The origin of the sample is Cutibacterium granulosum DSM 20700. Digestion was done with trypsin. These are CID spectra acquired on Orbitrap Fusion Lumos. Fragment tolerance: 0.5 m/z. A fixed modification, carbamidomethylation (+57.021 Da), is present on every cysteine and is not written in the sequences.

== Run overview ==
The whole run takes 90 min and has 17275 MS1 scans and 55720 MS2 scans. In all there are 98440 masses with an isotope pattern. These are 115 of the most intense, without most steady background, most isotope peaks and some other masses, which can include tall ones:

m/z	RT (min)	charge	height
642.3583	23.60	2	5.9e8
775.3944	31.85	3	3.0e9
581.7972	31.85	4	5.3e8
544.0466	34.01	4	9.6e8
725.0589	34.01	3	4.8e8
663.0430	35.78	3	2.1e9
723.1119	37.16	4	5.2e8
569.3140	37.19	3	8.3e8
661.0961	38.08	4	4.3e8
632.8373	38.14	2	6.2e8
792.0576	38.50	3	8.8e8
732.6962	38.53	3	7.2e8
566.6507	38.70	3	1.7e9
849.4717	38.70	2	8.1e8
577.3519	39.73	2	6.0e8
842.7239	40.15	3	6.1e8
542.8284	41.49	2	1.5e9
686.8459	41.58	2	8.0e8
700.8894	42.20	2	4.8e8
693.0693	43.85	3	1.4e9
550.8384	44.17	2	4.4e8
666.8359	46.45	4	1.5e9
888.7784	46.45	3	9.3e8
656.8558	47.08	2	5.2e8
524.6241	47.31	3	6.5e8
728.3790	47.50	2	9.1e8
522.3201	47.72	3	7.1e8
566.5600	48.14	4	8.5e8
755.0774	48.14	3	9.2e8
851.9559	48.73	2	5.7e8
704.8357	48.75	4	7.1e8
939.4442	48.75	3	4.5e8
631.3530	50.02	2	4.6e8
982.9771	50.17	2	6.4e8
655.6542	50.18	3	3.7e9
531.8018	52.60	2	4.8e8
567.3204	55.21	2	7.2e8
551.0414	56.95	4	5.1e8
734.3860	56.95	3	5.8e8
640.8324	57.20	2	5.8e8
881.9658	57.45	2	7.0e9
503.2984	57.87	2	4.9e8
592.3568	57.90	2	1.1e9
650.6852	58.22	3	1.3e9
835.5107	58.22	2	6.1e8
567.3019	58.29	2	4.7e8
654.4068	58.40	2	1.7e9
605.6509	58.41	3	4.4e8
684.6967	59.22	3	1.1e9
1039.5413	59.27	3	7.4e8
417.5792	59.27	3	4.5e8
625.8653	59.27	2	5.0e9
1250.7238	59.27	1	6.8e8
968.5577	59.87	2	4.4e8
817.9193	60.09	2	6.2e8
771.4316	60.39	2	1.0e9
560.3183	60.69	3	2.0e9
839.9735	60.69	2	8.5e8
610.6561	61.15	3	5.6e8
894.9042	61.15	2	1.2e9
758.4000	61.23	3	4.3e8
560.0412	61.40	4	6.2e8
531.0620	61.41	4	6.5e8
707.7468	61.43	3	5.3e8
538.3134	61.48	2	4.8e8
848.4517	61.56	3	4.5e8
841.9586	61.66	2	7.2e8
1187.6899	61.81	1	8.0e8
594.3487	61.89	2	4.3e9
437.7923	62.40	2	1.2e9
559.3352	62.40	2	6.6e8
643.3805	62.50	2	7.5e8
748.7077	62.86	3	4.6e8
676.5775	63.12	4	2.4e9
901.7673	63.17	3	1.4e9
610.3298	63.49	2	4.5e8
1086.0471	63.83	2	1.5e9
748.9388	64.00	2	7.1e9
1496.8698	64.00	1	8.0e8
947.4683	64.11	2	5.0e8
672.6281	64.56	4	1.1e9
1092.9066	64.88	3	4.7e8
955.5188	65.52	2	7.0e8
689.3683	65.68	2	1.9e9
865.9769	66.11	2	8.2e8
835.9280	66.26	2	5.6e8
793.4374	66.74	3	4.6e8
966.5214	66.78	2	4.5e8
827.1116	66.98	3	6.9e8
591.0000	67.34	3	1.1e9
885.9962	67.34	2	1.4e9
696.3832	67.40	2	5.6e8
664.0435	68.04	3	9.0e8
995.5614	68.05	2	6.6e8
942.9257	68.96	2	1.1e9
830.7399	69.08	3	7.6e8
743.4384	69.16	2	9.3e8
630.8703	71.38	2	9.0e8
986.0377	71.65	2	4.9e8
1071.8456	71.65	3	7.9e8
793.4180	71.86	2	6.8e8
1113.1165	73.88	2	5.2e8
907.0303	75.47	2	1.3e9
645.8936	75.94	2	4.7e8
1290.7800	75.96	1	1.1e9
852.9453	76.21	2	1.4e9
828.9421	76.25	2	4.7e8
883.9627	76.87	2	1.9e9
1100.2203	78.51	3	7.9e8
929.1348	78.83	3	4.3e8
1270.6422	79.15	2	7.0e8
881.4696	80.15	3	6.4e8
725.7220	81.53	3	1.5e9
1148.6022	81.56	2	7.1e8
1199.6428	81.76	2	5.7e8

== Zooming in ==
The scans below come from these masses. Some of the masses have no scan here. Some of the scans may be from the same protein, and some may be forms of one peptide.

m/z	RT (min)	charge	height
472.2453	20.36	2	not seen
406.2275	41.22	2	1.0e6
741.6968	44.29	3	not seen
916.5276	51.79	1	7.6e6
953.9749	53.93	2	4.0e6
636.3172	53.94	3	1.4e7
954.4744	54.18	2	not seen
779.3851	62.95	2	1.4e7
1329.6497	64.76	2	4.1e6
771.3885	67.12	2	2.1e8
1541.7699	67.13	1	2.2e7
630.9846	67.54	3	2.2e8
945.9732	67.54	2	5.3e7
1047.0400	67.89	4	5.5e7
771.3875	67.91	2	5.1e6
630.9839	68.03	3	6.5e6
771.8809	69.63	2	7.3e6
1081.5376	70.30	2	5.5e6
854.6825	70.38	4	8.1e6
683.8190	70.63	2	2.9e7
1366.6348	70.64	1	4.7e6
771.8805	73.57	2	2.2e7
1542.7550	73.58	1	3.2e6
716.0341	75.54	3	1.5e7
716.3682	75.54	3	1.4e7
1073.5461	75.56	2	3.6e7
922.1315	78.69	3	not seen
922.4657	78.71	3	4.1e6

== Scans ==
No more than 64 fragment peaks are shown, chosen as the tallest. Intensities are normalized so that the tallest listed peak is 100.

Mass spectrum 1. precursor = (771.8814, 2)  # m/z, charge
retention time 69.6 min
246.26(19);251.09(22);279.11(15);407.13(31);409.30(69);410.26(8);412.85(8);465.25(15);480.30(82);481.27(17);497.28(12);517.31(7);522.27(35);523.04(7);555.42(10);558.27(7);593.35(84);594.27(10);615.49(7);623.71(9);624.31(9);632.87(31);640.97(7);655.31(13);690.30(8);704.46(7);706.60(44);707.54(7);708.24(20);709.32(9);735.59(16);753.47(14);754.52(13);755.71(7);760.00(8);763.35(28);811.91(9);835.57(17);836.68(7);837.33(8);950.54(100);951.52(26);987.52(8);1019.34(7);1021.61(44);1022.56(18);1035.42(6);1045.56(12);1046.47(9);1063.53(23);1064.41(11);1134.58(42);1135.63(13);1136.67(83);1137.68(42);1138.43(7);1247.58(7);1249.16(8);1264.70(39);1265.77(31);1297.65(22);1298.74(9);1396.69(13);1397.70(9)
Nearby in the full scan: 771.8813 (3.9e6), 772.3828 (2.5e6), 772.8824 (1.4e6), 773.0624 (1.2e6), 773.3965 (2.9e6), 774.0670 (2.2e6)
What it could be:
1) MFQN[+0.9840]ADELLAYVK, 95%
Protein: Glutamine synthetase (H641_07422, U1F9V5)
Peak identities:
y2 246.26
y3 409.30
y4 480.30
y6 706.60
y7 835.57
y8 950.54
y9 1021.61
y10 1136.67
y11 1264.70
y11^2+ 632.87
b2 279.11
b3 407.13
b4 522.27
b6 708.24
b7 837.33
b9 1063.53
b10 1134.58
b11 1297.65
b12 1396.69
y11-17 1247.58
b6-18 690.30
b9-18 1045.56
a2 251.09
b5 or y5 593.35
y3 isotope 410.26
y4 isotope 481.27
y6 isotope 707.54
b6 isotope 709.32
y7 isotope 836.68
y8 isotope 951.52
y9 isotope 1022.56
b9 isotope 1064.41
b10 isotope 1135.63
y10 isotope 1137.68
y11 isotope 1265.77
b11 isotope 1298.74
b12 isotope 1397.70

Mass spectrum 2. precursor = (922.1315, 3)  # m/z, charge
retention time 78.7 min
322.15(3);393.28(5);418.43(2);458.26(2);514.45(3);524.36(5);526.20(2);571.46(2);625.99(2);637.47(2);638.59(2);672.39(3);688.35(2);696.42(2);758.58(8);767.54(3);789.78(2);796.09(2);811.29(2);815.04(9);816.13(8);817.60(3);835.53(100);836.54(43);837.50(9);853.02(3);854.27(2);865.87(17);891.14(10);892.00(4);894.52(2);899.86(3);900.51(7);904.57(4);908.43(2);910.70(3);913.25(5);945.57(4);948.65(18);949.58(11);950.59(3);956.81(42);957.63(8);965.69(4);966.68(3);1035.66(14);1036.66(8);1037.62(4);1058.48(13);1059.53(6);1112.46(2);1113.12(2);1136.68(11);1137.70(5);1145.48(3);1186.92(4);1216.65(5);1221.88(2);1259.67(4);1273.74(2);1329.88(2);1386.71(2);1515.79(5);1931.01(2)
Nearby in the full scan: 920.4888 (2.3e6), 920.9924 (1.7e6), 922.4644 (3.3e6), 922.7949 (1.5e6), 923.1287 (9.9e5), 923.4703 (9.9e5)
What it could be:
1) VDTEDQQELSAGLEITSIPTLMAFR, 99%
Protein: Thioredoxin (H641_09054, U1EU89)
Peak identities:
y2 322.15
y3 393.28
y4 524.36
y5 637.47
y7 835.53
y8 948.65
y9 1035.66
y10 1136.68
y17^2+ 910.70
b6 688.35
b8 945.57
b9 1058.48
b10 1145.48
b11 1216.65
b12 1273.74
b13 1386.71
b14 1515.79
b14^2+ 758.58
b15^2+ 815.04
b16^2+ 865.87
b18^2+ 965.69
b22^2+ 1186.92
y7-18 817.60
b18-18^2+ 956.81
y7 isotope 836.54
y8 isotope 949.58
y9 isotope 1036.66
b9 isotope 1059.53
y10 isotope 1137.70

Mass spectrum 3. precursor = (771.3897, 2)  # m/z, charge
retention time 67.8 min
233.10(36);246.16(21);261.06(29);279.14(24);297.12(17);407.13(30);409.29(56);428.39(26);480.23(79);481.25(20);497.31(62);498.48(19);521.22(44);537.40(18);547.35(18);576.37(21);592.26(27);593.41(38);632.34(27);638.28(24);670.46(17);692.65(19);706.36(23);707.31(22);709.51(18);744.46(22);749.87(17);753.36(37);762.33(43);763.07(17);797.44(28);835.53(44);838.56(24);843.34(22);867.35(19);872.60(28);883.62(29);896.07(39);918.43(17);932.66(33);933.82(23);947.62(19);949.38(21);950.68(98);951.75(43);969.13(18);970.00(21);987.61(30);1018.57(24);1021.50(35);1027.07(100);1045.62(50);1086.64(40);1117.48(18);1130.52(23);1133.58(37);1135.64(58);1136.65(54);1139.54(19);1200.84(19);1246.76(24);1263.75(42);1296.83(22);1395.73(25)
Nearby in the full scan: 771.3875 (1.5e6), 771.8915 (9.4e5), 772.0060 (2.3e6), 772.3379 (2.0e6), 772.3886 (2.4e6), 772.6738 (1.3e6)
Compared with scan 1, the neutral mass is about 0.98 Da lighter. Shared peaks include that scan's b2, b3, y2, y3, y4, y7, y8 and y9.
What it could be:
1) MFQNADELLAYVK, 99%
Protein: Glutamine synthetase (H641_07422, U1F9V5)
Peak identities:
y2 246.16
y3 409.29
y4 480.23
y5 593.41
y7 835.53
y8 950.68
y9 1021.50
y10 1135.64
y11 1263.75
y11^2+ 632.34
b2 279.14
b3 407.13
b4 521.22
b5 592.26
b8 949.38
b10 1133.58
b12 1395.73
y5-17 576.37
b2-18 261.06
y6 or y12^2+ 706.36
parent-18^2+ 762.33
y4 isotope 481.25
y8 isotope 951.75

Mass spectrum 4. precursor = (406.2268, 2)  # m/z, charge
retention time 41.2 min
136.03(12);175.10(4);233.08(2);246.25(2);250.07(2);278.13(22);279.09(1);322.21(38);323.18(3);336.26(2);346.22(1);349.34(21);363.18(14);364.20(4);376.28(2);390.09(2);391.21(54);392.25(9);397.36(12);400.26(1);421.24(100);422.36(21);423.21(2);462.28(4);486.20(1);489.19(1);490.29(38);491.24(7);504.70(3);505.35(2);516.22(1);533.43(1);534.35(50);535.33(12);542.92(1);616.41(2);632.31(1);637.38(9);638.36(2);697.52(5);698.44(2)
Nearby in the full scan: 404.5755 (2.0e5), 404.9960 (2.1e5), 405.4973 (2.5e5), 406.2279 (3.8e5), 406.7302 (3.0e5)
What it could be:
1) GGYLVFR, 99%
Protein: Thioredoxin (H641_09054, U1EU89)
Peak identities:
y1 175.10
y2 322.21
y3 421.24
y4 534.35
y5 697.52
y5^2+ 349.34
b3 278.13
b4 391.21
b5 490.29
b6 637.38
a4 363.18
a5 462.28
parent-18^2+ 397.36
imm(Y) 136.03
b4 isotope 392.25
y3 isotope 422.36
b5 isotope 491.24
y4 isotope 535.33
b6 isotope 638.36
y5 isotope 698.44

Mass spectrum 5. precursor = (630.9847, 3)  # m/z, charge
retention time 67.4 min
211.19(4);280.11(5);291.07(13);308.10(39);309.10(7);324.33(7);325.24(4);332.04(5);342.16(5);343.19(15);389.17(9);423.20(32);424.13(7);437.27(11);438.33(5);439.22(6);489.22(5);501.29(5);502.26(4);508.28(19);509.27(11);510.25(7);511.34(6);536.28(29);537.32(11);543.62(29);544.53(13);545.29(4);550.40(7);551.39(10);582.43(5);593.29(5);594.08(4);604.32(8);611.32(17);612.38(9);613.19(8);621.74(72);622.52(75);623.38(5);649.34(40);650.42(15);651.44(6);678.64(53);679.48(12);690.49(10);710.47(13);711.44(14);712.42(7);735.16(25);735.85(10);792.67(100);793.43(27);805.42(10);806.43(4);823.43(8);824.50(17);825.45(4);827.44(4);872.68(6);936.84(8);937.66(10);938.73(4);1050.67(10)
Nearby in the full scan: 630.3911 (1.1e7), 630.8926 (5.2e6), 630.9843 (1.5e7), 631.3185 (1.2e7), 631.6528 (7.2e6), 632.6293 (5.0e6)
What it could be:
1) FCDLIGVMQHFTVPAR, 99%
Protein: Glutamine synthetase (H641_07422, U1F9V5)
Peak identities:
y3 343.19
y6 690.49
y7 827.44
y11^2+ 621.74
y12^2+ 678.64
y13^2+ 735.16
y14^2+ 792.67
y15^2+ 872.68
b2 308.10
b3 423.20
b4 536.28
b5 649.34
b7 805.42
b14^2+ 823.43
a2 280.11
a4 508.28
b3 isotope 424.13
b4 isotope 537.32
b5 isotope 650.42
b7 isotope 806.43

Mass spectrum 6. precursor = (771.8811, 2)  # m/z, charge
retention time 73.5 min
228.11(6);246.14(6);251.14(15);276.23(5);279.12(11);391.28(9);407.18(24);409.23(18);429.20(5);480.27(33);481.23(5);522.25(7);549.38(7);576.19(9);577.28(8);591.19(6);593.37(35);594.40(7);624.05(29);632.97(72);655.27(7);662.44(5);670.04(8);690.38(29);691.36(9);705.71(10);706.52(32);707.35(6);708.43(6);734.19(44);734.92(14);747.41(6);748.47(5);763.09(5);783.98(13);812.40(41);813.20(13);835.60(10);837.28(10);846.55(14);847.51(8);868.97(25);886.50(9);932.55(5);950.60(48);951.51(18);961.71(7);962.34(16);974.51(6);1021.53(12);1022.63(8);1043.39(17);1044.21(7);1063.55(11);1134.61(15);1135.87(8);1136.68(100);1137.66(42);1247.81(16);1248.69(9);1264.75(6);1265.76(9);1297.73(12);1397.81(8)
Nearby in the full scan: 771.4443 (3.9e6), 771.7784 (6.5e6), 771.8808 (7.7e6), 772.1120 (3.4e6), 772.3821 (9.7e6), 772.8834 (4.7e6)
The same precursor as scan 1, but 4 min later. Shared peaks include scan 1's y4, y6, y7, y8, y9, y10, y11 and y11^2+.
What it could be:
1) MFQN[+0.9840]ADELLAYVK, 98%
Protein: Glutamine synthetase (H641_07422, U1F9V5)
Peak identities:
y2 246.14
y3 409.23
y4 480.27
y6 706.52
y7 835.60
y8 950.60
y9 1021.53
y10 1136.68
y11 1264.75
y11^2+ 632.97
b2 279.12
b3 407.18
b4 522.25
b6 708.43
b7 837.28
b9 1063.55
b10 1134.61
b11 1297.73
y2-18 228.11
y3-18 391.28
y11-18^2+ 624.05
b5-17 576.19
b6-18 690.38
a2 251.14
y5 or b5 593.37
parent-18^2+ 763.09
y4 isotope 481.23
y6 isotope 707.35
y8 isotope 951.51
y9 isotope 1022.63
y10 isotope 1137.66

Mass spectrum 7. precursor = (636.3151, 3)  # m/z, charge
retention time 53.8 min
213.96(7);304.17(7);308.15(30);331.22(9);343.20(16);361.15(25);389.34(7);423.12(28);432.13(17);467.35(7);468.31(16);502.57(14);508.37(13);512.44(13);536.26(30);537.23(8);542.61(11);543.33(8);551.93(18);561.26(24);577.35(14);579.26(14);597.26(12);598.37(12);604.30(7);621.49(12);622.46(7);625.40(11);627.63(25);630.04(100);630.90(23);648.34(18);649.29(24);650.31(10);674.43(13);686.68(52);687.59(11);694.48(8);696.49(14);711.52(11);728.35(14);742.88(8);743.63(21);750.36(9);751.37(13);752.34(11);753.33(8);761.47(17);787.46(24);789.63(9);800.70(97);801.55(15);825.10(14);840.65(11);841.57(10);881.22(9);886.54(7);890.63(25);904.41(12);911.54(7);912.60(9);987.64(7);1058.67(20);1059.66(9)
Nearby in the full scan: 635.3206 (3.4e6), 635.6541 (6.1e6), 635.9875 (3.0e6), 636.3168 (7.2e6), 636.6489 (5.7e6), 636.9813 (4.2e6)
Relative to scan 5, this peptide measures about 15.99 Da heavier. The peaks in common include scan 5's b2, b3, b4, b5 and y3. Moved by the same mass, divided by the ion's charge: that scan's y11^2+ to 630.04, y12^2+ to 686.68, y13^2+ to 742.88, y14^2+ to 800.70.
What it could be:
1) FCDLIGVM[+15.9949]QHFTVPAR, 90%
Protein: Glutamine synthetase (H641_07422, U1F9V5)
Peak identities:
y3 343.20
y5 543.33
y9^2+ 551.93
y11^2+ 630.04
y12^2+ 686.68
y13^2+ 742.88
y14^2+ 800.70
b2 308.15
b3 423.12
b4 536.26
b5 649.29
b4 isotope 537.23
b5 isotope 650.31

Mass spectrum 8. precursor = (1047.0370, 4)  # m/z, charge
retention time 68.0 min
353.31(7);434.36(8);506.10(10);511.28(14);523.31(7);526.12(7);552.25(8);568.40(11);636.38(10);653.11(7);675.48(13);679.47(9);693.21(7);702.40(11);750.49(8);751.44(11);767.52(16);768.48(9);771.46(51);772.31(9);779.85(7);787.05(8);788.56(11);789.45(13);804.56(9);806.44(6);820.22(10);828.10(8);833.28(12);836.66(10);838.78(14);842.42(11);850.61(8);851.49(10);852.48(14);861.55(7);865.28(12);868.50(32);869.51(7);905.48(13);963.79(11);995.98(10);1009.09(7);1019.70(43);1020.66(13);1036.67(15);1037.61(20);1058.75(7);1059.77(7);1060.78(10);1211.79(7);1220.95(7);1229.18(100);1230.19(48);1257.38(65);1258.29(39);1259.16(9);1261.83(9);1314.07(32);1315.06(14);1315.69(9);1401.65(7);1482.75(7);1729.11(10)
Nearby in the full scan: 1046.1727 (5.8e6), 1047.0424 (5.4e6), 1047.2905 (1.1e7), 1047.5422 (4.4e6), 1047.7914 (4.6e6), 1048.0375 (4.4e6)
What it could be: unassigned

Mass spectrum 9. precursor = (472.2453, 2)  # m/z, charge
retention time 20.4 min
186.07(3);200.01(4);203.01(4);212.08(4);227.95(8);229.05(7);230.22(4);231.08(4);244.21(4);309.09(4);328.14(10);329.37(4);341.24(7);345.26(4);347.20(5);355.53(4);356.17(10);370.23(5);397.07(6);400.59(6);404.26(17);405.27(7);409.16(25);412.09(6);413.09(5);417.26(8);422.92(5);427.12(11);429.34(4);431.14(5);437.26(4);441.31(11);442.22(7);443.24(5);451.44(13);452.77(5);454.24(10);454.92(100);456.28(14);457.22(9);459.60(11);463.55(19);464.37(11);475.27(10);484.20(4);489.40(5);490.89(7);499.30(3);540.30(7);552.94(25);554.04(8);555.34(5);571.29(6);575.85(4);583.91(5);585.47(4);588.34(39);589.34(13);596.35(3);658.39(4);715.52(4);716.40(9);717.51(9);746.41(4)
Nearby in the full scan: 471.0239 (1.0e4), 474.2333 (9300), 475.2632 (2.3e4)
What it could be: not identified

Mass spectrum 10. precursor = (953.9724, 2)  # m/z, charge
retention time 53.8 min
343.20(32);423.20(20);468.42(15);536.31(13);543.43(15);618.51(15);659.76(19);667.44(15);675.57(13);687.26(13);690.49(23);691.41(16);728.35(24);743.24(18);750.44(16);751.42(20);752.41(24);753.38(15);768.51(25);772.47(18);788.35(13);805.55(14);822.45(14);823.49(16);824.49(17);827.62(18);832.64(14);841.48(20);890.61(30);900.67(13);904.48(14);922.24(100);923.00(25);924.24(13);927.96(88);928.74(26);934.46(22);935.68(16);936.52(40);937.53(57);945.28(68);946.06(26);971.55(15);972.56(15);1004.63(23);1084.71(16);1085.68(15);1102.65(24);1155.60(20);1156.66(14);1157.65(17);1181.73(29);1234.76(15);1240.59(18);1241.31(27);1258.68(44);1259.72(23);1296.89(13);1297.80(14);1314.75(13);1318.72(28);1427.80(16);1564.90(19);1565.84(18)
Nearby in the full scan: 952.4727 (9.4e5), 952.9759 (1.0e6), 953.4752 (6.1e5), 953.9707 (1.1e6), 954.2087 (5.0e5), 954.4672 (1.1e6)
The same neutral mass as scan 7, at another charge and at about the same time. The peaks in common include that scan's b3, b4, y3, y5 and y13^2+.
What it could be:
1) FCDLIGVM[+15.9949]QHFTVPAR, 99%
Protein: Glutamine synthetase (H641_07422, U1F9V5)
Peak identities:
y3 343.20
y5 543.43
y6 690.49
y7 827.62
y9 1102.65
y11 1258.68
y13^2+ 743.24
b3 423.20
b4 536.31
b7 805.55
b13 1564.90
y11-18 1240.59
b8-18 934.46
parent-18^2+ 945.28
y11 isotope 1259.72
b13 isotope 1565.84

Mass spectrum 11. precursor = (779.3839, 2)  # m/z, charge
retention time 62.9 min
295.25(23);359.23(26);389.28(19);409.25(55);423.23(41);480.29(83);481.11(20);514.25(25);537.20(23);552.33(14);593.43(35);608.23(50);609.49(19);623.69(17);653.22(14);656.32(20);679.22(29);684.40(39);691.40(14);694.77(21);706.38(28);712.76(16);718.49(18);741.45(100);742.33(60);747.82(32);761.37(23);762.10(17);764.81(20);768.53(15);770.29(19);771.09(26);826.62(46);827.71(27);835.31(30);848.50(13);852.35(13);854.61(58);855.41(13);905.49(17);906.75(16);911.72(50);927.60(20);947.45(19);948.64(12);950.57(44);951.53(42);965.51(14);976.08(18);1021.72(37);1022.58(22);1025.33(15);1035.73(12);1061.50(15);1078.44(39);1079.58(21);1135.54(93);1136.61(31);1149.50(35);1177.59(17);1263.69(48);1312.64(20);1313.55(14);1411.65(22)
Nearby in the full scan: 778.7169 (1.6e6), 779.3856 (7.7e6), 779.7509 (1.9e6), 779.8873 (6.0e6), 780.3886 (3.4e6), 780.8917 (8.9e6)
Against scan 3, this peptide measures about 15.99 Da heavier. Shared peaks include that scan's y3, y4, y5, y8, y9, y10 and y11. Shifted by that mass: scan 3's b2 to 295.25, b3 to 423.23, b4 to 537.20, b5 to 608.23, b8 to 965.51.
What it could be:
1) M[+15.9949]FQNADELLAYVK, 99%
Protein: Glutamine synthetase (H641_07422, U1F9V5)
Peak identities:
y3 409.25
y4 480.29
y5 593.43
y6 706.38
y8 950.57
y9 1021.72
y10 1135.54
y11 1263.69
b2 295.25
b3 423.23
b4 537.20
b5 608.23
b7 852.35
b8 965.51
b9 1078.44
b10 1149.50
b11 1312.64
b12 1411.65
b7-17 835.31
b8-18 947.45
b9-17 1061.50
parent-18^2+ 770.29
y4 isotope 481.11
b8-18 isotope 948.64
y9 isotope 1022.58
b9 isotope 1079.58
y10 isotope 1136.61
b11 isotope 1313.55

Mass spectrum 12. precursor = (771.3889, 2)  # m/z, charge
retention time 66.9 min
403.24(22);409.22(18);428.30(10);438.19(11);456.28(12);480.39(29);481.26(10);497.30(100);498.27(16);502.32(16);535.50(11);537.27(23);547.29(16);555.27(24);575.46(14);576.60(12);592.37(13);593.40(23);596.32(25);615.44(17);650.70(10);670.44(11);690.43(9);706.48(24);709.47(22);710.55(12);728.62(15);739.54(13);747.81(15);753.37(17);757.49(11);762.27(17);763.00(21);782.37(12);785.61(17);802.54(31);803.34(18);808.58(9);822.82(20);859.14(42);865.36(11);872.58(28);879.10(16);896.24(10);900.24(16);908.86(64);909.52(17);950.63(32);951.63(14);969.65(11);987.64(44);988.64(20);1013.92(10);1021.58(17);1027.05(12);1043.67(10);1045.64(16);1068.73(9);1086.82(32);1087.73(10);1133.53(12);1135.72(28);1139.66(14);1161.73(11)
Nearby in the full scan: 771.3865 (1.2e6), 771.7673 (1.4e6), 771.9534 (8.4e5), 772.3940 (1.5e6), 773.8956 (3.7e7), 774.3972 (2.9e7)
The same precursor as scan 3. Shared peaks include scan 3's b5, b10, y3, y4, y5, y8, y9 and y10.
What it could be:
1) MFQNADELLAYVK, 99%
Protein: Glutamine synthetase (H641_07422, U1F9V5)
Peak identities:
y3 409.22
y4 480.39
y5 593.40
y6 706.48
y8 950.63
y9 1021.58
y10 1135.72
b5 592.37
b10 1133.53
y5-18 or b5-17 575.46
y4 isotope 481.26
y8 isotope 951.63

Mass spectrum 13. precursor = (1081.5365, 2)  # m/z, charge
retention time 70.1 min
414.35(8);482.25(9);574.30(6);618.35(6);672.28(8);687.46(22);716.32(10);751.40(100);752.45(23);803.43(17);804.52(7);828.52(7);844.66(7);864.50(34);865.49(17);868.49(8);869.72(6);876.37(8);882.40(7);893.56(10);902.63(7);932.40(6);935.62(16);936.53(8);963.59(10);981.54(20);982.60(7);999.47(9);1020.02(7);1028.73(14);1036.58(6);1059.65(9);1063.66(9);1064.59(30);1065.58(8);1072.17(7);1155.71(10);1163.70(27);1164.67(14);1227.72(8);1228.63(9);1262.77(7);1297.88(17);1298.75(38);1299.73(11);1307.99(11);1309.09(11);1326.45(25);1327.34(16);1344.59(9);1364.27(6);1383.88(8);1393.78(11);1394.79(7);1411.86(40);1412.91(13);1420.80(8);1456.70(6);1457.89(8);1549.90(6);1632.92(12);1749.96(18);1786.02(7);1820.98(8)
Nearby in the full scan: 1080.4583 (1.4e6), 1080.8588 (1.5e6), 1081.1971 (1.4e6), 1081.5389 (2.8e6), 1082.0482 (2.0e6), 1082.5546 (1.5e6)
What it could be:
1) EGALELEGTVVEALPNAM[+15.9949]FR, 90%
Protein: Translation initiation factor IF-1 (infA, U1ETI6)
Peak identities:
y6 751.40
y7 864.50
y8 935.62
y9 1064.59
y10 1163.70
y11 1262.77
y13 1420.80
y14 1549.90
b10 999.47
b12 1227.72
b13 1298.75
b14 1411.86
b5-18 482.25
b9-18 882.40
b10-18 981.54
b14-18 1393.78
a14 1383.88
y6 isotope 752.45
y7 isotope 865.49
y8 isotope 936.53
y9 isotope 1065.58
y10 isotope 1164.67
b13 isotope 1299.73
b14 isotope 1412.91

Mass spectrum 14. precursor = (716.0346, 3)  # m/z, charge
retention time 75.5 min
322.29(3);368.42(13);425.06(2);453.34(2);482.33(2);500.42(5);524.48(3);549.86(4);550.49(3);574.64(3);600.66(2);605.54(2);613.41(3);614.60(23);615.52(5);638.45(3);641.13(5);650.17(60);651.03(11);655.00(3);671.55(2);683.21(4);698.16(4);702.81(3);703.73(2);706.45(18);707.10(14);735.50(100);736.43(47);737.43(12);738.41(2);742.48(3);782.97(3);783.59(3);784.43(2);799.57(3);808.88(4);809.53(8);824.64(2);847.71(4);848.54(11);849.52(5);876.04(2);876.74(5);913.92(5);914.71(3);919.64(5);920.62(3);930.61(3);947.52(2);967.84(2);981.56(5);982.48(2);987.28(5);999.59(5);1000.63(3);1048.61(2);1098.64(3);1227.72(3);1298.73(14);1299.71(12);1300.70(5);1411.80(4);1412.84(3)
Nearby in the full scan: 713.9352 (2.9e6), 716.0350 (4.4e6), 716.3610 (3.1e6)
Relative to scan 13, this peptide measures about 15.98 Da lighter. Recurring here: scan 13's b10, b12, b13 and b14. Moved by the same mass: that scan's y6 to 735.50, y7 to 848.54, y8 to 919.64, y9 to 1048.61.
What it could be:
1) EGALELEGTVVEALPNAMFR, 99%
Protein: Translation initiation factor IF-1 (infA, U1ETI6)
Peak identities:
y2 322.29
y3 453.34
y4 524.48
y5 638.45
y6 735.50
y6^2+ 368.42
y7 848.54
y8 919.64
y9 1048.61
y10^2+ 574.64
b6 613.41
b7 742.48
b8 799.57
b10 999.59
b11 1098.64
b11^2+ 549.86
b12 1227.72
b12^2+ 614.60
b13 1298.73
b13^2+ 650.17
b14 1411.80
b14^2+ 706.45
b17^2+ 847.71
b5-18 482.33
b10-18 981.56
y6 isotope 736.43
y7 isotope 849.52
y8 isotope 920.62
b10-18 isotope 982.48
b10 isotope 1000.63
b13 isotope 1299.71
b14 isotope 1412.84

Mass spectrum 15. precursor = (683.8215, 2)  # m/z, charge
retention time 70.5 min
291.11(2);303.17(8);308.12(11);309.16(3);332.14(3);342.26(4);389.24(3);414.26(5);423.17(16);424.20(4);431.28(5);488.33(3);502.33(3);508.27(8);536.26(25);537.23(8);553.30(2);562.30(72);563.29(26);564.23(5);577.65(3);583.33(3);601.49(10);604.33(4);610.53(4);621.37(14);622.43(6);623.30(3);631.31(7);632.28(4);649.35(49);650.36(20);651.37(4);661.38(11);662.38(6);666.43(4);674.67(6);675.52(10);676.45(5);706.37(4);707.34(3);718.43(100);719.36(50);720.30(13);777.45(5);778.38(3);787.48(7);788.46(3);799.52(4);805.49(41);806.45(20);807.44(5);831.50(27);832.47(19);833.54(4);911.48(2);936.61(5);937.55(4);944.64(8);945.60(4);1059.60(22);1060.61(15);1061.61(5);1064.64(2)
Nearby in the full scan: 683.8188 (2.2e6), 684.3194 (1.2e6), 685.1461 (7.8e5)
Compared with scan 5, the neutral mass is about 524.30 Da lighter. Recurring here: scan 5's b2, b3, b4, b5 and b7. Moved by the same mass: that scan's y7 to 303.17 (y2 here).
What it could be:
1) FCDLIGVMQHF, 99%
Protein: Glutamine synthetase (H641_07422, U1F9V5)
Peak identities:
y2 303.17
y3 431.28
y4 562.30
y5 661.38
y6 718.43
y7 831.50
y8 944.64
y9 1059.60
b2 308.12
b3 423.17
b4 536.26
b5 649.35
b6 706.37
b7 805.49
b8 936.61
b9 1064.64
y3-17 414.26
b5-18 631.31
b7-18 787.48
a4 508.27
a5 621.37
a7 777.45
b10^2+ or y10-18^2+ 601.49
b3 isotope 424.20
b4 isotope 537.23
y4 isotope 563.29
b5 isotope 650.36
y6 isotope 719.36
b7-18 isotope 788.46
b7 isotope 806.45
b8 isotope 937.55
y8 isotope 945.60
y9 isotope 1060.61

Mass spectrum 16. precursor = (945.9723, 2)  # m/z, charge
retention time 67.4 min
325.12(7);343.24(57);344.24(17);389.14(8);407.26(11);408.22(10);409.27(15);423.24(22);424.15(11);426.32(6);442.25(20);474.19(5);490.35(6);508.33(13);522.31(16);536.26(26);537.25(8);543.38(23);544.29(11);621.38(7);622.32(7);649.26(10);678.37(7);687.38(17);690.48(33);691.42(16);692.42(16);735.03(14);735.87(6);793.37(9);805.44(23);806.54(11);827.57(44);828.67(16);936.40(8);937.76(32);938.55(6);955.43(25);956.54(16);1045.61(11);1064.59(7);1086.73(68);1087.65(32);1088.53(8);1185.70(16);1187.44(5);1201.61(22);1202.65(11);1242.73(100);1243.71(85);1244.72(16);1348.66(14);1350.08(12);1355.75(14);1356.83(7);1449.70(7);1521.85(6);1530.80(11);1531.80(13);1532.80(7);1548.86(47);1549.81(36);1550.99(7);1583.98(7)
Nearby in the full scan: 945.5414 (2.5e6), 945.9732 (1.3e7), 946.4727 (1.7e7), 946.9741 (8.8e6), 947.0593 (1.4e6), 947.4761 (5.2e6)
The same neutral mass as scan 5, at another charge and at about the same time. Recurring here: scan 5's b3, b4, b5, b7, y3, y6, y7 and y13^2+.
What it could be:
1) FCDLIGVMQHFTVPAR, 99%
Protein: Glutamine synthetase (H641_07422, U1F9V5)
Peak identities:
y3 343.24
y4 442.25
y5 543.38
y6 690.48
y7 827.57
y8 955.43
y9 1086.73
y10 1185.70
y11 1242.73
y12 1355.75
y13^2+ 735.03
y14 1583.98
b3 423.24
b4 536.26
b5 649.26
b7 805.44
b8 936.40
b9 1064.59
b10 1201.61
b11 1348.66
b12 1449.70
b13 1548.86
b13-18 1530.80
b13-17 1531.80
a4 508.33
a5 621.38
a6 678.37
b4 isotope 537.25
y5 isotope 544.29
y6 isotope 691.42
b7 isotope 806.54
y7 isotope 828.67
y8 isotope 956.54
y9 isotope 1087.65
b10 isotope 1202.65
y11 isotope 1243.71
y12 isotope 1356.83
b13-17 isotope 1532.80
b13 isotope 1549.81

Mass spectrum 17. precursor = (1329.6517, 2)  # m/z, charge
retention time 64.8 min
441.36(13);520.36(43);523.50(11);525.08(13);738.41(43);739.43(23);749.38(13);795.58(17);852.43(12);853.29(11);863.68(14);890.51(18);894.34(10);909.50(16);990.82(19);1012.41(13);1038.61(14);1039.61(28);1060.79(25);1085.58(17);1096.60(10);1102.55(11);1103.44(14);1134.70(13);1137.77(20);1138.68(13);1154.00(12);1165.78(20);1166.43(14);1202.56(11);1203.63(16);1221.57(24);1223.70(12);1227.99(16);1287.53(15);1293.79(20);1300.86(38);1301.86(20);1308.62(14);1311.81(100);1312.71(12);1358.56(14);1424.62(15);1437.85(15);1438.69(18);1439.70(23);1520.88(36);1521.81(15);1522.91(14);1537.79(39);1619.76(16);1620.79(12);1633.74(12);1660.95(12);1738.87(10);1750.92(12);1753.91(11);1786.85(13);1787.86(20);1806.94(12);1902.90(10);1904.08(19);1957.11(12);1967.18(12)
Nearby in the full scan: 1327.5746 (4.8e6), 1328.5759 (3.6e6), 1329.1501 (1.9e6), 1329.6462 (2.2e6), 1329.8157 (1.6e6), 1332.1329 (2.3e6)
What it could be: no peptide assigned

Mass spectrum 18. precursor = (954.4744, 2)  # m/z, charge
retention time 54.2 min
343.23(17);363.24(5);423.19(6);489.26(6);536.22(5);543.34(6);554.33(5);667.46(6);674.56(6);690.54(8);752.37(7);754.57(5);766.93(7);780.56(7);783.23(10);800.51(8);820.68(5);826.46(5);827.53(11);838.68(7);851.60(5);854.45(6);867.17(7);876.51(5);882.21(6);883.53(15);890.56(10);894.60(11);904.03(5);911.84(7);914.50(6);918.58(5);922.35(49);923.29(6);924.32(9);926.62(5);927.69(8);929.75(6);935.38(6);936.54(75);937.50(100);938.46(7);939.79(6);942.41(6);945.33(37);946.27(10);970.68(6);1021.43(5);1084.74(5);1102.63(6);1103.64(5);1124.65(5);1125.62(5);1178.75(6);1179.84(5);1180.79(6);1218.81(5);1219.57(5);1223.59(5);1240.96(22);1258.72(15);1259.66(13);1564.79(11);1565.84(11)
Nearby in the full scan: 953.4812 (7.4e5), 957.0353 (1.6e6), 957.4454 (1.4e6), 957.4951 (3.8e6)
What it could be:
1) FCDLIGVM[+15.9949]QHFTVPAR picked at isotope +1, 99%
Protein: Glutamine synthetase (H641_07422, U1F9V5)
Peak identities:
y3 343.23
y5 543.34
y6 690.54
y7 827.53
y9 1102.63
y11 1258.72
y14^2+ 800.51
b3 423.19
b4 536.22
b13 1564.79
b13^2+ 783.23
parent-18^2+ 945.33
y9 isotope 1103.64
y11 isotope 1259.66
b13 isotope 1565.84

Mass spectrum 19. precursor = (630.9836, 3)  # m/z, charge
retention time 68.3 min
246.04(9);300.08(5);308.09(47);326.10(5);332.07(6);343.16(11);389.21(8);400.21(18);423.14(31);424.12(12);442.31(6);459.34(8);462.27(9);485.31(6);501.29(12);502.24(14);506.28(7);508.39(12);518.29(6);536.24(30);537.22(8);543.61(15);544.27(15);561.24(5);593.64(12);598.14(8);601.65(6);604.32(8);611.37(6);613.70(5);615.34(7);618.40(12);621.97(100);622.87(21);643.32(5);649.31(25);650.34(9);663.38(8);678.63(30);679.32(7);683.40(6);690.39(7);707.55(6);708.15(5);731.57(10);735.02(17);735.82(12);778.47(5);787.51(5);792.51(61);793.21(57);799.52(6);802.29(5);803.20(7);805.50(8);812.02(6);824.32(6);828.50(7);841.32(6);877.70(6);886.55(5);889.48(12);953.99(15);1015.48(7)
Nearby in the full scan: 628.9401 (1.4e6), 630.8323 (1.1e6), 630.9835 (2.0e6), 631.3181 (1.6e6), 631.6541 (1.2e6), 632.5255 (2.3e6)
Same neutral mass as scan 16, in a different charge state. Shared peaks include scan 16's b3, b4, b5, b7, y3, y4, y6 and y13^2+.
What it could be:
1) FCDLIGVMQHFTVPAR, 99%
Protein: Glutamine synthetase (H641_07422, U1F9V5)
Peak identities:
y2 246.04
y3 343.16
y4 442.31
y6 690.39
y9^2+ 544.27
y10^2+ 593.64
y11^2+ 621.97
y12^2+ 678.63
y13^2+ 735.02
y14^2+ 792.51
b2 308.09
b3 423.14
b4 536.24
b5 649.31
b7 805.50
b4-18 518.29
b3 isotope 424.12
b4 isotope 537.22
b5 isotope 650.34

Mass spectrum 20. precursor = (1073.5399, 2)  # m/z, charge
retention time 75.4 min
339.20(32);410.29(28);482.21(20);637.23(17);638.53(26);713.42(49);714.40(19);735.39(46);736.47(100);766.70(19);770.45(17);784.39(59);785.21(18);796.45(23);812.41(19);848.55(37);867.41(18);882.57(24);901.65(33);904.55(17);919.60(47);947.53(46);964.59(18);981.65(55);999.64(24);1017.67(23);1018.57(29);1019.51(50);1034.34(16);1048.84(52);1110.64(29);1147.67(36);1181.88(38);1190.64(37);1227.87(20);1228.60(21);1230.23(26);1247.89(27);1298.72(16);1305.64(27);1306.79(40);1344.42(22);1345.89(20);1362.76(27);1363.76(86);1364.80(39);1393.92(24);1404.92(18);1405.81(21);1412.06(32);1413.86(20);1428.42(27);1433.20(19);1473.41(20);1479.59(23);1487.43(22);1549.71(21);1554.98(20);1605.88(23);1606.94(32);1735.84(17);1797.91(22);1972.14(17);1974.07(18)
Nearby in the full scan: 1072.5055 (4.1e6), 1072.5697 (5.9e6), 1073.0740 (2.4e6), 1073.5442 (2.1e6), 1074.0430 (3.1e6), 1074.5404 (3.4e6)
Same neutral mass as scan 14, in a different charge state and at about the same time. The peaks in common include that scan's b10, b13, y5, y6, y7 and y8.
What it could be:
1) EGALELEGTVVEALPNAMFR, 90%
Protein: Translation initiation factor IF-1 (infA, U1ETI6)
Peak identities:
y5 638.53
y6 735.39
y7 848.55
y8 919.60
y10 1147.67
y13 1404.92
b10 999.64
b13 1298.72
b19 1972.14
y8-18 901.65
b5-18 482.21
b9-18 882.57
b10-18 981.65
b16-17 1605.88

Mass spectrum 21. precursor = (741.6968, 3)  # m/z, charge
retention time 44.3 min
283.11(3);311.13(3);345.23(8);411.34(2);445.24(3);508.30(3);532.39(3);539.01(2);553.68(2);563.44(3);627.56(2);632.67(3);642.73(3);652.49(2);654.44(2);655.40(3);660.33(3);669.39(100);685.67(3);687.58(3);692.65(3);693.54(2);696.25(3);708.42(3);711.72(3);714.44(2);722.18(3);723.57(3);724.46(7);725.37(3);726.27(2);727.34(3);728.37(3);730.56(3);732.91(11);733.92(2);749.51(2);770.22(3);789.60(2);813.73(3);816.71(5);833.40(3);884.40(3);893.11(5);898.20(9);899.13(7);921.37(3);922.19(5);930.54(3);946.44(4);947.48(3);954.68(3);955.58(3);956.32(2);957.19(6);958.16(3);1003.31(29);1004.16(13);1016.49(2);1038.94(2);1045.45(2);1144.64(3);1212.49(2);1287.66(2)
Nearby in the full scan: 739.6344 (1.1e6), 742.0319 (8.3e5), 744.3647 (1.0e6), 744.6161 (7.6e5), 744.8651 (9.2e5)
What it could be:
1) FAPIYEEASERHDDVVFAK, 99%
Protein: Thioredoxin (H641_09054, U1EU89)
Peak identities:
y5 563.44
y8 930.54
y15^2+ 898.20
y16^2+ 954.68
y6-18 660.33
y17^3+ or b17^3+ 669.39
y17^2+ or b17^2+ 1003.31

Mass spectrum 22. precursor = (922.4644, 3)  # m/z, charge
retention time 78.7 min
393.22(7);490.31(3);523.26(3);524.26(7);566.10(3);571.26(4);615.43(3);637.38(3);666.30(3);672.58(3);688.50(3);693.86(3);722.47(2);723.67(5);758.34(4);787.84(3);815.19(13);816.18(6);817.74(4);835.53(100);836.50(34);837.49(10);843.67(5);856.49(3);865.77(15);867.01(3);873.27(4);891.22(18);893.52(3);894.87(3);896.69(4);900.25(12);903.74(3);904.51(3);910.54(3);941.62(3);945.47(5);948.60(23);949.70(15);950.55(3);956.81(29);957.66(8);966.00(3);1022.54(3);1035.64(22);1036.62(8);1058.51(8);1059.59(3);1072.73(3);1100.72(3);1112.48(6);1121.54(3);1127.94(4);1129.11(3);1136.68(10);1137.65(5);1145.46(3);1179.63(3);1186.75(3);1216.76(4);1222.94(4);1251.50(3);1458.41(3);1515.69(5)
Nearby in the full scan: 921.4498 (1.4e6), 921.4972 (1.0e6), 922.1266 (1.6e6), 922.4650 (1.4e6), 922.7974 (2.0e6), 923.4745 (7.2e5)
What it could be:
1) VDTEDQQELSAGLEITSIPTLMAFR picked at isotope +1, 99%
Protein: Thioredoxin (H641_09054, U1EU89)
Peak identities:
y3 393.22
y4 524.26
y5 637.38
y7 835.53
y8 948.60
y9 1035.64
y10 1136.68
y17^2+ 910.54
b8 945.47
b9 1058.51
b10 1145.46
b13^2+ 693.86
b14 1515.69
b15^2+ 815.19
b16^2+ 865.77
b22^2+ 1186.75
b16-18^2+ 856.49
b17-18^2+ 900.25
b18-18^2+ 956.81
y7 isotope 836.50
y8 isotope 949.70
y9 isotope 1036.62
b9 isotope 1059.59
y10 isotope 1137.65

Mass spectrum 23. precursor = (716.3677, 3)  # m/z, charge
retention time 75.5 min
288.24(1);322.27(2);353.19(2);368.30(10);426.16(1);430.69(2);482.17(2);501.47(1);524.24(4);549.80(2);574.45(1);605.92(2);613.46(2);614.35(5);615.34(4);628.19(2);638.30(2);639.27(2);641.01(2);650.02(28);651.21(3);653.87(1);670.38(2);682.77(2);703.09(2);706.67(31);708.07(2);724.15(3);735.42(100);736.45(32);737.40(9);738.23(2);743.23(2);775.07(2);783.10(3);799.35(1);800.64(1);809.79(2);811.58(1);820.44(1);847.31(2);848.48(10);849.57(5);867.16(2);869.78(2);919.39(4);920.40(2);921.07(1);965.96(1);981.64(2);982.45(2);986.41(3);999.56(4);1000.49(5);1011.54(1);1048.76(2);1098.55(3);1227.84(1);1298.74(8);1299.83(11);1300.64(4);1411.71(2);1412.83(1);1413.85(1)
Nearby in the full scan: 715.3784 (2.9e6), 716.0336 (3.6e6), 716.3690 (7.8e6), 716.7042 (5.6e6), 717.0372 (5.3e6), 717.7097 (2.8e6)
What it could be:
1) EGALELEGTVVEALPNAMFR picked at isotope +1, 99%
Protein: Translation initiation factor IF-1 (infA, U1ETI6)
Peak identities:
y4 524.24
y6 735.42
y6^2+ 368.30
y7 848.48
y8 919.39
b10 999.56
b11 1098.55
b11^2+ 549.80
b12^2+ 614.35
b13 1298.74
b13^2+ 650.02
b14 1411.71
b14^2+ 706.67
b19^2+ 986.41
b5-18 482.17
b10-18 981.64
y6 isotope 736.45
y7 isotope 849.57
y8 isotope 920.40
b14 isotope 1412.83

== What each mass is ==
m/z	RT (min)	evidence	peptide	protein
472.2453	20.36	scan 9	not assigned	-
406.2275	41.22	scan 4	GGYLVFR	Thioredoxin (U1EU89)
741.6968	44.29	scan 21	FAPIYEEASERHDDVVFAK	Thioredoxin (U1EU89)
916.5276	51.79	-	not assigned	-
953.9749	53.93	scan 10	FCDLIGVM[+15.9949]QHFTVPAR	Glutamine synthetase (U1F9V5)
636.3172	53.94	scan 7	FCDLIGVM[+15.9949]QHFTVPAR	Glutamine synthetase (U1F9V5)
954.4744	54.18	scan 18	FCDLIGVM[+15.9949]QHFTVPAR picked at isotope +1	Glutamine synthetase (U1F9V5)
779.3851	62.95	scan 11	M[+15.9949]FQNADELLAYVK	Glutamine synthetase (U1F9V5)
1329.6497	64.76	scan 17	not assigned	-
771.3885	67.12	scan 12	MFQNADELLAYVK	Glutamine synthetase (U1F9V5)
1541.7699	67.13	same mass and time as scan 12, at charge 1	MFQNADELLAYVK	Glutamine synthetase (U1F9V5)
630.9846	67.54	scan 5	FCDLIGVMQHFTVPAR	Glutamine synthetase (U1F9V5)
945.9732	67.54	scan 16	FCDLIGVMQHFTVPAR	Glutamine synthetase (U1F9V5)
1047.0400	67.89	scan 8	not assigned	-
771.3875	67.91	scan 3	MFQNADELLAYVK	Glutamine synthetase (U1F9V5)
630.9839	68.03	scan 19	FCDLIGVMQHFTVPAR	Glutamine synthetase (U1F9V5)
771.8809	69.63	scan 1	MFQN[+0.9840]ADELLAYVK	Glutamine synthetase (U1F9V5)
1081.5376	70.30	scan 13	EGALELEGTVVEALPNAM[+15.9949]FR	infA
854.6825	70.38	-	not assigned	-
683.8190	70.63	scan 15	FCDLIGVMQHF	Glutamine synthetase (U1F9V5)
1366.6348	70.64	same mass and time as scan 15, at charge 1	FCDLIGVMQHF	Glutamine synthetase (U1F9V5)
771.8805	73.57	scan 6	MFQN[+0.9840]ADELLAYVK	Glutamine synthetase (U1F9V5)
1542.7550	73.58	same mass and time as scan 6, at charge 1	MFQN[+0.9840]ADELLAYVK	Glutamine synthetase (U1F9V5)
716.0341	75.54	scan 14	EGALELEGTVVEALPNAMFR	infA
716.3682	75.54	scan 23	EGALELEGTVVEALPNAMFR picked at isotope +1	infA
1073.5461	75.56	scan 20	EGALELEGTVVEALPNAMFR	infA
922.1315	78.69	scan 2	VDTEDQQELSAGLEITSIPTLMAFR	Thioredoxin (U1EU89)
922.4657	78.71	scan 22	VDTEDQQELSAGLEITSIPTLMAFR picked at isotope +1	Thioredoxin (U1EU89)

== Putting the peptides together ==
- Scans 1, 3, 5, 6, 7, 10, 11, 12, 15, 16, 18 and 19: 3 peptides of Glutamine synthetase (H641_07422, U1F9V5). These scans cover residues 1-13 and 24-39 of its 473 residues.
- Scans 2, 4, 21 and 22: 3 peptides of Thioredoxin (H641_09054, U1EU89). These scans cover residues 36-86 of its 120 residues.